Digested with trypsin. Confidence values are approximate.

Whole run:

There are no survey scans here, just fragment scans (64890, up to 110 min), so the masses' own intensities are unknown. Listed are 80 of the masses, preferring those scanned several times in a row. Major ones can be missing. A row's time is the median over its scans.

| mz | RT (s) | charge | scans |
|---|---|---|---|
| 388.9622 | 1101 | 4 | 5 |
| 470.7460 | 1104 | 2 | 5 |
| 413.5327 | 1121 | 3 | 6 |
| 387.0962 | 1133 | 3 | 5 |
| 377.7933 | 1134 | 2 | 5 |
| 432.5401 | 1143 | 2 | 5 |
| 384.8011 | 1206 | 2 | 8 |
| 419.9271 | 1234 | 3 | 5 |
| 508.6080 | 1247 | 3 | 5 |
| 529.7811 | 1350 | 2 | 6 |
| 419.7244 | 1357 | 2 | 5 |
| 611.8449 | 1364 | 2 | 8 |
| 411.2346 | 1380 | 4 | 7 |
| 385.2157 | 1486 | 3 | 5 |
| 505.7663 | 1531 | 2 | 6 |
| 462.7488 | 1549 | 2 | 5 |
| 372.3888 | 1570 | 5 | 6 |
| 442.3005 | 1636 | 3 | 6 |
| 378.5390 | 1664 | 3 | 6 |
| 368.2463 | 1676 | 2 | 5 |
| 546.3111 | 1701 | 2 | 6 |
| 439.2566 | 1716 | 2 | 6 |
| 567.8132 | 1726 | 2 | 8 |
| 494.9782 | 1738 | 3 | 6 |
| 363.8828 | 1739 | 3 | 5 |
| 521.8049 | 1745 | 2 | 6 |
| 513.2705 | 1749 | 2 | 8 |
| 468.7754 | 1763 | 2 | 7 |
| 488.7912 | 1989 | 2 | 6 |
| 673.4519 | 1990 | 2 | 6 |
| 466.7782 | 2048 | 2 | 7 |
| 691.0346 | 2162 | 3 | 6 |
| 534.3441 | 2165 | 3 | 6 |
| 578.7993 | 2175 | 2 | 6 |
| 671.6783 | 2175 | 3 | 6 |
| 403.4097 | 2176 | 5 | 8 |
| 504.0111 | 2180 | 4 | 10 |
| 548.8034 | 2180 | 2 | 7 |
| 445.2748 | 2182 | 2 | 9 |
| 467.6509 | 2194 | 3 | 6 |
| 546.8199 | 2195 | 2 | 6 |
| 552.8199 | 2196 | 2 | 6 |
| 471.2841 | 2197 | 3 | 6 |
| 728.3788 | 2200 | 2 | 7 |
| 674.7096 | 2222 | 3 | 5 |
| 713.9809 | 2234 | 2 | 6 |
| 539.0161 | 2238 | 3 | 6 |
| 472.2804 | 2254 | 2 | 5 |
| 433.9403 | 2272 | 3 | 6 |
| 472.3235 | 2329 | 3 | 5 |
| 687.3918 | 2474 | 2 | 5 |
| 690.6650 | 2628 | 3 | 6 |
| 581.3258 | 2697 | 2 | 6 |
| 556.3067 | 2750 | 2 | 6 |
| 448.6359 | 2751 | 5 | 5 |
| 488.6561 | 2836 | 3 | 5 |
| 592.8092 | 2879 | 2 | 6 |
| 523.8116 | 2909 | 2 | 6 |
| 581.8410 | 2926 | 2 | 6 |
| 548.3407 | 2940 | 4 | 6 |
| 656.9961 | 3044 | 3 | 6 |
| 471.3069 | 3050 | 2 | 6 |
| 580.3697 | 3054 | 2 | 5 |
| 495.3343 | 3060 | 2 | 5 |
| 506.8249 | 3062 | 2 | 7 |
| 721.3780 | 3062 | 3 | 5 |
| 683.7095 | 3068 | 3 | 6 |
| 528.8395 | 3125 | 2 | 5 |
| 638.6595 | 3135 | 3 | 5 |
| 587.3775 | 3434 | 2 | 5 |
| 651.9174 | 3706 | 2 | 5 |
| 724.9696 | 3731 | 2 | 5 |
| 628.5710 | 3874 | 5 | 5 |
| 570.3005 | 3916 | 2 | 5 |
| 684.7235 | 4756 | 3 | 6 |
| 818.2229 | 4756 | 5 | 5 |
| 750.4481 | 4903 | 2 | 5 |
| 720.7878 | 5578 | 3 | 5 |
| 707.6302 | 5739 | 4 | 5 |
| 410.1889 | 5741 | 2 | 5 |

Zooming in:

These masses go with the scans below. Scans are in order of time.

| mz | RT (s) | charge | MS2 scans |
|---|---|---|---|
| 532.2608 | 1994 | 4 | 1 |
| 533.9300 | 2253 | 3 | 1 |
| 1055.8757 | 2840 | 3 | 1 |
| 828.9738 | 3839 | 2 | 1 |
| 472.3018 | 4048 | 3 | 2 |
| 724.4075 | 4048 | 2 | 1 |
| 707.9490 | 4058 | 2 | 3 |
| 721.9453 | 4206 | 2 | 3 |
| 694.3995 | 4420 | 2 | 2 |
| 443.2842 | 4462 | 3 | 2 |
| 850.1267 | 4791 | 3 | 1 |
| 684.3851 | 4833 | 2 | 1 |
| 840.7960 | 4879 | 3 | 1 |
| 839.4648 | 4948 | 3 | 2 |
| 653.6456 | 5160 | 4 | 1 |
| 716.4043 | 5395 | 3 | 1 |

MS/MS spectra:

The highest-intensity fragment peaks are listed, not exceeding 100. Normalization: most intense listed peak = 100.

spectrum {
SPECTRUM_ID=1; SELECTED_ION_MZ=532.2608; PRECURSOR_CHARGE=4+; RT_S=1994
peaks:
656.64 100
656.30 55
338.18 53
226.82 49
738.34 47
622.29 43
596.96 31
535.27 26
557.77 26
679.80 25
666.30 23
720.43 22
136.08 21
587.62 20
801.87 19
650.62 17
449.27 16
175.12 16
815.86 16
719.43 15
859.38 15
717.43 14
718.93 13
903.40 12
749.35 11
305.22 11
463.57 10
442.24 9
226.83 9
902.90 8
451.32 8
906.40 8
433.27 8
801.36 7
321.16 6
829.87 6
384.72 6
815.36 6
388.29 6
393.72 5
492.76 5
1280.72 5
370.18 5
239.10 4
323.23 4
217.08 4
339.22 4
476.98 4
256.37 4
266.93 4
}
Fragment ions:
338.18  y2
738.34  y6
622.29  y10 2+
596.96  b13 3+
535.27  b7 2+
557.77  y9 2+
679.80  y11 2+
136.08  immonium Y
449.27  b2
175.12  y1
859.38  y14-NH3 2+
749.35  y12-NH3 2+
305.22  cleaved tag
463.57  b9 3+
442.24  b5 2+
321.16  y2-NH3
384.72  b4 2+
217.08  internal SE
Interpretation: [TMTpro]-SGYRDEGYRPSSEYR - 99%

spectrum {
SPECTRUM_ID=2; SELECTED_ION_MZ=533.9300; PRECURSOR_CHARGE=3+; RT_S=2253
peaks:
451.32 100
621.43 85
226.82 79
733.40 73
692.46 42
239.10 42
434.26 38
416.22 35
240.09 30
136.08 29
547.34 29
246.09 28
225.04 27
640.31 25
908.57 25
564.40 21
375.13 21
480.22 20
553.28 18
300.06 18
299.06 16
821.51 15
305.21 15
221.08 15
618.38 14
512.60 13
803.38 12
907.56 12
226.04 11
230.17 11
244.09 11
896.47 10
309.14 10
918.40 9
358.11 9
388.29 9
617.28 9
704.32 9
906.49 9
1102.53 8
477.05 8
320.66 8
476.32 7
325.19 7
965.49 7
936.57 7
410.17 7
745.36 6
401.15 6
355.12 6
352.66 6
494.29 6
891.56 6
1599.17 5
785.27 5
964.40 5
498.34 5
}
Fragment ions:
733.40  b4
434.26  b1
416.22  y4-CH4SO
136.08  immonium Y
547.34  b2
640.31  y6-CH4SO
480.22  y4
553.28  y5-CH4SO
305.21  cleaved tag
618.38  b3
512.60  precursor-CH4SO 3+
803.38  y7-CH4SO
896.47  b5
309.14  y5 2+
918.40  y8-CH4SO
617.28  y5
704.32  y6
1102.53  y10-CH4SO
320.66  y6-CH4SO 2+
965.49  b6-H2O
352.66  y6 2+
964.40  y8-H2O
Interpretation: [TMTpro]-EIADYSHGM[Oxidation]TR - 99%

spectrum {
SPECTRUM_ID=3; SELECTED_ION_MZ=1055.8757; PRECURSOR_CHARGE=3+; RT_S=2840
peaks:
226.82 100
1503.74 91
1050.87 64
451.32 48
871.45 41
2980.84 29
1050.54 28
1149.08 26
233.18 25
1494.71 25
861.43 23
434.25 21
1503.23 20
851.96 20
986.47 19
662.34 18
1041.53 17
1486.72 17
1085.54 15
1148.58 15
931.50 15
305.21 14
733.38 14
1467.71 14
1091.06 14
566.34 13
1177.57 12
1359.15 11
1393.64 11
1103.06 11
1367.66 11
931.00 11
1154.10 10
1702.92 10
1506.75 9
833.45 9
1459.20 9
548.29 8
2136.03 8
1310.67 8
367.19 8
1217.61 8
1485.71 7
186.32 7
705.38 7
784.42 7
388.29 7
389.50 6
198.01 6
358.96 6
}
Fragment ions:
451.32  y1
1149.08  b16 2+ iso1
861.43  b5
434.25  b1
662.34  b3
1041.53  b14 2+
1148.58  b16 2+
305.21  cleaved tag
733.38  b4
1091.06  b15 2+
1177.57  b8
1393.64  b10
548.29  b2
705.38  a4
Interpretation: [TMTpro]-ENNAQTTNESAGQK[TMTpro]VDSSMNK[TMTpro] - 99%

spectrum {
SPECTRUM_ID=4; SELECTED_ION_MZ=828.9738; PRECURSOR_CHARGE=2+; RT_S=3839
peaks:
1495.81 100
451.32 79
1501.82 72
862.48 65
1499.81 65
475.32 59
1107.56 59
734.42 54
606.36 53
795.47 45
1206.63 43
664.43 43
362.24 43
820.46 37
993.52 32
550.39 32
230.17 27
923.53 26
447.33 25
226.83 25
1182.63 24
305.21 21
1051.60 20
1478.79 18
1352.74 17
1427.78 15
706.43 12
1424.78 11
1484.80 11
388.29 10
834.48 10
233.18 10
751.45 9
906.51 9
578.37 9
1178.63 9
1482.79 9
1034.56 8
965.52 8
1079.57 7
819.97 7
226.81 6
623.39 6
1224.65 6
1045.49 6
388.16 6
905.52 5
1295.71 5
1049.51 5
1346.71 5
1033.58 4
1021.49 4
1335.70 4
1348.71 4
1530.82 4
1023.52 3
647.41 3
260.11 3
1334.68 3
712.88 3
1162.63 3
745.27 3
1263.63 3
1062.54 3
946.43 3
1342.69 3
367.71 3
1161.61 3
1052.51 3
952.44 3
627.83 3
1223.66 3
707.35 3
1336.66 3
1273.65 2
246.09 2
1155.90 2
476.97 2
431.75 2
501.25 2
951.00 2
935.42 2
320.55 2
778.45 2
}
Fragment ions:
451.32  y1
862.48  b5
475.32  b2
1107.56  b7
734.42  b4
606.36  b3
795.47  y4
1206.63  b8
664.43  y3
362.24  b1
820.46  precursor-NH3 2+
993.52  b6
550.39  y2
923.53  y5
447.33  a2
1182.63  y7
305.21  cleaved tag
1051.60  y6
706.43  a4
834.48  a5
906.51  y5-NH3
578.37  a3
1178.63  a8
1034.56  y6-NH3
965.52  a6
1079.57  a7
819.97  precursor-H2O 2+
388.16  internal MQQ
1295.71  y8
647.41  y3-NH3
260.11  internal MQ
246.09  internal MN
501.25  internal IMQQ
778.45  y4-NH3
Interpretation: [TMTpro]-GIMQQMNVK[TMTpro] - 99%

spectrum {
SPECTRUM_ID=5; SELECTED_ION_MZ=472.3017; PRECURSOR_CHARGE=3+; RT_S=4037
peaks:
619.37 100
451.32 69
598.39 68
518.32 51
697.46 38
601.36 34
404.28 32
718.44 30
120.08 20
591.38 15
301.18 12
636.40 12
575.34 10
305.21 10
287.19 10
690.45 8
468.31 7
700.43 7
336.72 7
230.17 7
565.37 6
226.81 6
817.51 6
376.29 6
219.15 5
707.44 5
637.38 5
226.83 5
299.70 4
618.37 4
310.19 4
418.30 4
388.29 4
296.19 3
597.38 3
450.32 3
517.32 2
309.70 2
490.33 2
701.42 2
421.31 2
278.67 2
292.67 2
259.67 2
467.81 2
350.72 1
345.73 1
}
Fragment ions:
619.37  b3
451.32  y1
598.39  y2
518.32  b2
697.46  y3
601.36  b3-H2O
404.28  b1
718.44  b4
120.08  immonium F
591.38  a3
305.21  cleaved tag
690.45  a4
700.43  b4-H2O
817.51  b5
376.29  a1
299.70  y2 2+
490.33  a2
Interpretation: [TMTpro]-VNTVVFK[TMTpro] - 99%

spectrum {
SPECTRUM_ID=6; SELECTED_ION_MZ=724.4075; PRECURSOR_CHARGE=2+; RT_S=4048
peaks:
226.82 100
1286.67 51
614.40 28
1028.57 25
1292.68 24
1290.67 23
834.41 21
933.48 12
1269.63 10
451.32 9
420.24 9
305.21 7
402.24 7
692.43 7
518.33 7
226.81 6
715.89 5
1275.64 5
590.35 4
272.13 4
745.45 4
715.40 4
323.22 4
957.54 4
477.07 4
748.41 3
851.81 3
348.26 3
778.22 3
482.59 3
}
Fragment ions:
614.40  y5
1028.57  y9
834.41  b5
933.48  b6
420.24  b1
305.21  cleaved tag
402.24  y3
715.89  precursor-NH3 2+
590.35  b3
272.13  y2-NH3
715.40  precursor-H2O 2+
957.54  y8
Interpretation: [TMTpro]-DAVEDVILNR - 99%

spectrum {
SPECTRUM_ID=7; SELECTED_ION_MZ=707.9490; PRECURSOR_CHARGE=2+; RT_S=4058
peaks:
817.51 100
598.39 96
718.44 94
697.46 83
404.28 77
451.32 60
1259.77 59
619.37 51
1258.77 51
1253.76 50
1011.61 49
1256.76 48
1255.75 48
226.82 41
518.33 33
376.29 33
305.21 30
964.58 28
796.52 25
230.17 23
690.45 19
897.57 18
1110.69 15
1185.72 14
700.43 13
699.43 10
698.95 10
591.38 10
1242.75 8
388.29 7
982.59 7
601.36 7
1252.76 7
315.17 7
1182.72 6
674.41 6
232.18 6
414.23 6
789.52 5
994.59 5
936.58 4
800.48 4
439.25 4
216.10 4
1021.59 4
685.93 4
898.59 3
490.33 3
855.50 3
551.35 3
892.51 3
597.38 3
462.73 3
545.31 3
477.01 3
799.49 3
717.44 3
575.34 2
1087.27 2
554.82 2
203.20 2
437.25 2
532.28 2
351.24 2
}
The same neutral mass as scan 5, at another charge and at about the same time. Recurring here: that scan's b1, b2, b3, b4, b5, y1, y2 and y3.
Fragment ions:
817.51  b5
598.39  y2
718.44  b4
697.46  y3
404.28  b1
451.32  y1
619.37  b3
1011.61  y6
518.33  b2
376.29  a1
305.21  cleaved tag
964.58  b6
796.52  y4
690.45  a4
897.57  y5
700.43  b4-H2O
699.43  precursor-NH3 2+
698.95  precursor-H2O 2+
591.38  a3
601.36  b3-H2O
315.17  internal NTV
414.23  internal NTVV
789.52  a5
994.59  y6-NH3
936.58  a6
800.48  b5-NH3
216.10  internal NT
490.33  a2
799.49  b5-H2O
Interpretation: [TMTpro]-VNTVVFK[TMTpro] - 99%

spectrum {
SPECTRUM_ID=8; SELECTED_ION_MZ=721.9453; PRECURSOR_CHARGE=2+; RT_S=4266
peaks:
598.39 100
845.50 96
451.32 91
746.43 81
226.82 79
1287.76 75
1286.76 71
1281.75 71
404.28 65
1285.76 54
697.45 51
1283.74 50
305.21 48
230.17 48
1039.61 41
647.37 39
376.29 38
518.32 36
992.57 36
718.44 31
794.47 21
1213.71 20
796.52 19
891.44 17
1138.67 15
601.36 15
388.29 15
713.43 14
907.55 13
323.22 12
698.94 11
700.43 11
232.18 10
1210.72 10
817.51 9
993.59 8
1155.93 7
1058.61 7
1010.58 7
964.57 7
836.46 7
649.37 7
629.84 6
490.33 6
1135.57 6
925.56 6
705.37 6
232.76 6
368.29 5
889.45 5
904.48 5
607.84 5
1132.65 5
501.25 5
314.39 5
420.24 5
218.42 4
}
Compared with scan 7, the neutral mass is about 27.99 Da heavier. Shared peaks include scan 7's b1, b2, y1, y2, y3 and y4. Moved by the same mass: scan 7's b3 to 647.37, b4 to 746.43, b5 to 845.50, b6 to 992.57, y5 to 925.56.
Fragment ions:
598.39  y2
845.50  b5
451.32  y1
746.43  b4
404.28  b1
697.45  y3
305.21  cleaved tag
1039.61  y6
647.37  b3
376.29  a1
518.32  b2
992.57  b6
718.44  a4
796.52  y4
713.43  precursor-NH3 2+
907.55  y5-H2O
817.51  a5
964.57  a6
490.33  a2
925.56  y5
Interpretation: [TMTpro]-VNT[Formyl]VVFK[TMTpro] - 90%

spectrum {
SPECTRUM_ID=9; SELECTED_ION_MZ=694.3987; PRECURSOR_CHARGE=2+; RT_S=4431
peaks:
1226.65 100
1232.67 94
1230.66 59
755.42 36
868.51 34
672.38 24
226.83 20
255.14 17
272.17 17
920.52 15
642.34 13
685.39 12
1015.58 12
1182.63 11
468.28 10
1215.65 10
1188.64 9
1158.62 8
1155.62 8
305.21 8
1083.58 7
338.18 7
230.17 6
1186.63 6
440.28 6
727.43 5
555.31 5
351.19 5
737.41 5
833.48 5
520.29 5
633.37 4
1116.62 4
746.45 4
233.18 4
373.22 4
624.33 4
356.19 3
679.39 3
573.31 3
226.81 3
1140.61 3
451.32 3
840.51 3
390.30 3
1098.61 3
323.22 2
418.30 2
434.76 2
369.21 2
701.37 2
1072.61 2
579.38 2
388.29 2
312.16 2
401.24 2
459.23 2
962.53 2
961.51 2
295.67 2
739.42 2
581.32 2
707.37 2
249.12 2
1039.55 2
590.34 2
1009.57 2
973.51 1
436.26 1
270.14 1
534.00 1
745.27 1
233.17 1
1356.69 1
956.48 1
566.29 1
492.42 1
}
Fragment ions:
755.42  b4
868.51  b5
255.14  y2-NH3
272.17  y2
920.52  y8
642.34  b3
685.39  precursor-H2O 2+
1015.58  b6
468.28  b1
305.21  cleaved tag
440.28  a1
727.43  a4
555.31  b2
737.41  b4-H2O
833.48  y7
520.29  y4
633.37  y5
1116.62  b7
746.45  y6
373.22  y3
624.33  b3-H2O
356.19  y3-NH3
840.51  a5
1098.61  b7-H2O
401.24  internal SSLI
Interpretation: [TMTpro]-YSSLIFTPR - 99%

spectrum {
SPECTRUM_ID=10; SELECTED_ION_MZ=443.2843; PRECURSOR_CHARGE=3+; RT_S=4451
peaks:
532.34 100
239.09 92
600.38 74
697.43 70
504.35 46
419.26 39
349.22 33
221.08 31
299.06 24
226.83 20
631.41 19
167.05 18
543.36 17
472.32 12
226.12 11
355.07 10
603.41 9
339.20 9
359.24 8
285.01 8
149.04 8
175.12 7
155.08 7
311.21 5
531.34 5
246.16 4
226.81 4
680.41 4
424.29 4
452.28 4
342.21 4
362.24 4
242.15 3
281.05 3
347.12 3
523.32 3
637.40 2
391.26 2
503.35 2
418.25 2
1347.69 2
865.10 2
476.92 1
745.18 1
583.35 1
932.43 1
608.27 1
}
Fragment ions:
532.34  b3
600.38  y6
697.43  y7
504.35  a3
419.26  b2
349.22  y7 2+
631.41  b4
543.36  y5
472.32  y4
226.12  internal PGA
603.41  a4
339.20  internal PGAL
359.24  y3
175.12  y1
155.08  internal PG
246.16  y2
680.41  y7-NH3
452.28  internal PGALL
342.21  y3-NH3
362.24  b1
242.15  internal GAL
523.32  internal PGALLA
391.26  a2
583.35  y6-NH3
Interpretation: [TMTpro]-GGLVPGALLAR - 99%

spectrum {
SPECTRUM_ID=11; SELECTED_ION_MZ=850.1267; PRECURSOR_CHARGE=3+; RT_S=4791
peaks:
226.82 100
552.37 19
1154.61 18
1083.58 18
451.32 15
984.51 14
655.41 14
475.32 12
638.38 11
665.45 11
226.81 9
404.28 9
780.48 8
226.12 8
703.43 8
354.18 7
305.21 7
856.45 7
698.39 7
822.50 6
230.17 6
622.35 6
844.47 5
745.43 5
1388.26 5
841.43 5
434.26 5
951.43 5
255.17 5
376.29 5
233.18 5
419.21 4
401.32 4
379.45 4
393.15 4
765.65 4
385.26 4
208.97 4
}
Fragment ions:
552.37  y2
1154.61  b7
1083.58  b6
451.32  y1
984.51  b5
475.32  b2
638.38  b3
665.45  y3
404.28  b1
780.48  y4
354.18  internal PQQ
305.21  cleaved tag
856.45  b4
376.29  a1
Interpretation: [TMTpro]-VAYW[Dioxidation]QVAPQQNFDLTK[TMTpro] - 90%

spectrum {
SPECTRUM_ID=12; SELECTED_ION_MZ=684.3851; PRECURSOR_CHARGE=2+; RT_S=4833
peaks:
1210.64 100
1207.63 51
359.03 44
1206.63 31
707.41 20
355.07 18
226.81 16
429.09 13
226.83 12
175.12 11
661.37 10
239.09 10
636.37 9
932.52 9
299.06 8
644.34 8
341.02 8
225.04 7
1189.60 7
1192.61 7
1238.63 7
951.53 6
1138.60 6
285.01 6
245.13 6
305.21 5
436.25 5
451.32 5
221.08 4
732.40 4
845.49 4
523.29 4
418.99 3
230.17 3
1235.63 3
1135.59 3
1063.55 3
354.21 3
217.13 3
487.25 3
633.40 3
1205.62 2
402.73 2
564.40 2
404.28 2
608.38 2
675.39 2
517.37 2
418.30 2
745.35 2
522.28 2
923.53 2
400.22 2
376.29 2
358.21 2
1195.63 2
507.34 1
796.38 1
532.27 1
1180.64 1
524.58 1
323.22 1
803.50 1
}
Fragment ions:
707.41  b4
175.12  y1
661.37  y5
636.37  b3
932.52  y8
644.34  y5-NH3
951.53  b6
305.21  cleaved tag
436.25  b1
732.40  y6
845.49  y7
523.29  b2
608.38  a3
923.53  a6
400.22  y3-NH3
Interpretation: [TMTpro]-MSLAPFIER - 99%

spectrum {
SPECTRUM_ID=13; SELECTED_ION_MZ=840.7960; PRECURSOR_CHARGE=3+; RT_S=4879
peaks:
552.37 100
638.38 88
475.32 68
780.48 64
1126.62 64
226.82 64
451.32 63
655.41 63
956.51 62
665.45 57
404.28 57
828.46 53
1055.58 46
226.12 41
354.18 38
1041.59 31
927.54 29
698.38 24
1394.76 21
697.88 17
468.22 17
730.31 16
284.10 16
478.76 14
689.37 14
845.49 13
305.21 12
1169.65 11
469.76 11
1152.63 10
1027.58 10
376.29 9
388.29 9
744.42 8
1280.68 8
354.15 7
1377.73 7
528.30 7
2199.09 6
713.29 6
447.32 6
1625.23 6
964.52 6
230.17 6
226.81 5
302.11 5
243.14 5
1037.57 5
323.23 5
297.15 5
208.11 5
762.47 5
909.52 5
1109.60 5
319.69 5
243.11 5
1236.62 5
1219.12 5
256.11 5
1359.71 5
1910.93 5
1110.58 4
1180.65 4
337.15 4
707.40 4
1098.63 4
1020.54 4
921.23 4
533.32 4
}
Against scan 11, this peptide measures about 27.99 Da lighter. The peaks in common include that scan's b1, b2, b3, y1, y2, y3 and y4. Moved by the same mass: that scan's b4 to 828.46, b5 to 956.51, b6 to 1055.58, b7 to 1126.62.
Fragment ions:
552.37  y2
638.38  b3
475.32  b2
780.48  y4
1126.62  b7
451.32  y1
956.51  b5
665.45  y3
404.28  b1
828.46  b4
1055.58  b6
226.12  internal PQ
354.18  internal PQQ
1041.59  y6
927.54  y5
698.38  y9 2+ iso1
1394.76  y9
697.88  y9 2+
468.22  internal PQQN
730.31  internal PQQNFD
689.37  y9-NH3 2+
305.21  cleaved tag
1169.65  y7
1152.63  y7-NH3
376.29  a1
1280.68  y8-NH3
354.15  internal YW[Trp->Kynurenin]
1377.73  y9-NH3
447.32  a2
1037.57  b6-H2O
297.15  internal APQ
762.47  y4-H2O
1109.60  b7-NH3
243.11  internal QN
1098.63  a7
Interpretation: [TMTpro]-VAYW[Trp->Kynurenin]QVAPQQNFDLTK[TMTpro] - 90%

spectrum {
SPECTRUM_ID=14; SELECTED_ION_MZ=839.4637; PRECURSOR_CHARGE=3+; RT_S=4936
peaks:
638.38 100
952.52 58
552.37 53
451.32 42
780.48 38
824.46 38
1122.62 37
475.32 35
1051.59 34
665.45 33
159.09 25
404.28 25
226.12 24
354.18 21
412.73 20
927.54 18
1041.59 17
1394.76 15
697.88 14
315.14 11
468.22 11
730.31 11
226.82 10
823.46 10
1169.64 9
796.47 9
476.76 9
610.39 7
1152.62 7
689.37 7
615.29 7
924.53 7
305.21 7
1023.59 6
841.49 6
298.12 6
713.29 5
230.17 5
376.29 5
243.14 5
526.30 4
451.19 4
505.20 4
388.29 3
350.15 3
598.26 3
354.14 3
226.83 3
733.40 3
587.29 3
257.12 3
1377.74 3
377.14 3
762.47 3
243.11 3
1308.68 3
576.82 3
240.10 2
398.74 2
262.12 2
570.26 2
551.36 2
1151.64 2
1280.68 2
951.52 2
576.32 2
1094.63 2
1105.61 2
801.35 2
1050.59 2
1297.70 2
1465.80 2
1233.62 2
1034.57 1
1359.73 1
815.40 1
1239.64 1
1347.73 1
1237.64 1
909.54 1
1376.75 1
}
Against scan 13, this peptide measures about 4.00 Da lighter. Shared peaks include that scan's y2, y3, y4, y5, y6, y7, y9 and y9 2+. Moved by the same mass: scan 13's b4 to 824.46, b5 to 952.52, b6 to 1051.59, b7 to 1122.62.
Fragment ions:
638.38  b3
952.52  b5
552.37  y2
451.32  y1
780.48  y4
824.46  b4
1122.62  b7
475.32  b2
1051.59  b6
665.45  y3
159.09  immonium W
404.28  b1
226.12  internal PQ
354.18  internal PQQ
927.54  y5
1041.59  y6
1394.76  y9
697.88  y9 2+
315.14  internal WQ
468.22  internal PQQN
730.31  internal PQQNFD
1169.64  y7
796.47  a4
610.39  a3
1152.62  y7-NH3
689.37  y9-NH3 2+
615.29  internal PQQNF
924.53  a5
305.21  cleaved tag
1023.59  a6
376.29  a1
505.20  internal QNFD
350.15  internal YW
733.40  y10 2+
257.12  internal QQ
1377.74  y9-NH3
377.14  internal NFD
762.47  y4-H2O
243.11  internal QN
576.82  y7-H2O 2+ iso1
262.12  internal NF
1151.64  y7-H2O
1280.68  y8-NH3
576.32  y7-H2O 2+
1094.63  a7
1105.61  b7-NH3
1297.70  y8
1465.80  y10
1347.73  b9
909.54  y5-H2O
1376.75  y9-H2O
Interpretation: [TMTpro]-VAYWQVAPQQNFDLTK[TMTpro] - 99%

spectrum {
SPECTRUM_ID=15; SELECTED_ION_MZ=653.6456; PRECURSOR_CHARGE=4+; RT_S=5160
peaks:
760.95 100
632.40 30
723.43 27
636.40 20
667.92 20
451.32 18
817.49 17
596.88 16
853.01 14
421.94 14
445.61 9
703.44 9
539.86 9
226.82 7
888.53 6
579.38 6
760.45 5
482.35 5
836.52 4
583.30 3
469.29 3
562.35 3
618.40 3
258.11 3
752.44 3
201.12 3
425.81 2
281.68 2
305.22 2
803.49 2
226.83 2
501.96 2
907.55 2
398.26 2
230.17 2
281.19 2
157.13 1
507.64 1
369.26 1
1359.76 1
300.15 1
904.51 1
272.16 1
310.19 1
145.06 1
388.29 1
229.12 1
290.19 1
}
Fragment ions:
760.95  b9 2+
632.40  b6 2+
723.43  y4
636.40  y3
667.92  b7 2+
451.32  y1
817.49  b10 2+
596.88  b5 2+
853.01  b11 2+
703.44  b8 2+
539.86  b4 2+
888.53  b12 2+
579.38  y2
482.35  b3 2+
836.52  y5
562.35  y2-NH3
258.11  internal AAD
752.44  b9-NH3 2+
201.12  internal IS
425.81  b2 2+
281.68  y2-NH3 2+
305.22  cleaved tag
907.55  y6
369.26  b1 2+
300.15  internal ADL
272.16  internal AIS
310.19  y3-NH3 2+
145.06  internal SG
229.12  internal LD
290.19  y2 2+
Interpretation: [TMTpro]-K[TMTpro]LLDNAAADLAAISGQK[TMTpro] - 99%

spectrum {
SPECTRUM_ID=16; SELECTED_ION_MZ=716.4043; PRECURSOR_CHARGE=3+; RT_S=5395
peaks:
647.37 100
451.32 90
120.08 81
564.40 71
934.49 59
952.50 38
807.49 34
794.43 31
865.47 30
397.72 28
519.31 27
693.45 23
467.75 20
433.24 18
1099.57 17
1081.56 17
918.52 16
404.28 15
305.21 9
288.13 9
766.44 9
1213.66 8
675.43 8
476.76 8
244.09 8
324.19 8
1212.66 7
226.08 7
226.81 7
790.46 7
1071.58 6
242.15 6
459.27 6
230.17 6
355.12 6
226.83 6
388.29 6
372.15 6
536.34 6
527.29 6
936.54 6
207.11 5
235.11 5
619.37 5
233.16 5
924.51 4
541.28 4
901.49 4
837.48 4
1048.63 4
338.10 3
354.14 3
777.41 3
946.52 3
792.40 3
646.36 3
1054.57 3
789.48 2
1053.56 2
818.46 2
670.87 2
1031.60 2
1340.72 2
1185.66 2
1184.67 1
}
Fragment ions:
647.37  b3
451.32  y1
120.08  immonium F
564.40  y2
934.49  b6-H2O
952.50  b6
807.49  y4
794.43  b4
865.47  b5
519.31  b2
693.45  y3
1099.57  b7
1081.56  b7-H2O
918.52  y5-NH3
404.28  b1
305.21  cleaved tag
766.44  a4
1213.66  b8 iso1
675.43  y3-H2O
244.09  internal DQ
1212.66  b8
790.46  y4-NH3
1071.58  a7
242.15  internal LQ
459.27  y5-H2O 2+
372.15  internal QNE
207.11  internal SF-CO
235.11  internal SF
619.37  a3
924.51  a6
837.48  a5
1048.63  y6
354.14  internal QNE-H2O
777.41  b4-NH3
789.48  y4-H2O
1031.60  y6-NH3
1340.72  b9
Interpretation: [TMTpro]-VDQFASFLQNELK[TMTpro] - 99%

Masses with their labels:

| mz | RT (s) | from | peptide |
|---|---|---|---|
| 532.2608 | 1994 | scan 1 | [TMTpro]-SGYRDEGYRPSSEYR |
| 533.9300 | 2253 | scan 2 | [TMTpro]-EIADYSHGM[Oxidation]TR |
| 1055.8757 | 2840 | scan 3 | [TMTpro]-ENNAQTTNESAGQK[TMTpro]VDSSMNK[TMTpro] |
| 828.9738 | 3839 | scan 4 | [TMTpro]-GIMQQMNVK[TMTpro] |
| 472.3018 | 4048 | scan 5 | [TMTpro]-VNTVVFK[TMTpro] |
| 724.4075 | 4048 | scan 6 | [TMTpro]-DAVEDVILNR |
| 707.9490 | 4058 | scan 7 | [TMTpro]-VNTVVFK[TMTpro] |
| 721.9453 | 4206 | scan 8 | [TMTpro]-VNT[Formyl]VVFK[TMTpro] |
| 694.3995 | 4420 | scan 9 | [TMTpro]-YSSLIFTPR |
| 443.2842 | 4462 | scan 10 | [TMTpro]-GGLVPGALLAR |
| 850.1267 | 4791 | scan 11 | [TMTpro]-VAYW[Dioxidation]QVAPQQNFDLTK[TMTpro] |
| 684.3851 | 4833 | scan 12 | [TMTpro]-MSLAPFIER |
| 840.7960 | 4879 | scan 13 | [TMTpro]-VAYW[Trp->Kynurenin]QVAPQQNFDLTK[TMTpro] |
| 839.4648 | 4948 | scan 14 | [TMTpro]-VAYWQVAPQQNFDLTK[TMTpro] |
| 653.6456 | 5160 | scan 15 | [TMTpro]-K[TMTpro]LLDNAAADLAAISGQK[TMTpro] |
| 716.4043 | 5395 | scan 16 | [TMTpro]-VDQFASFLQNELK[TMTpro] |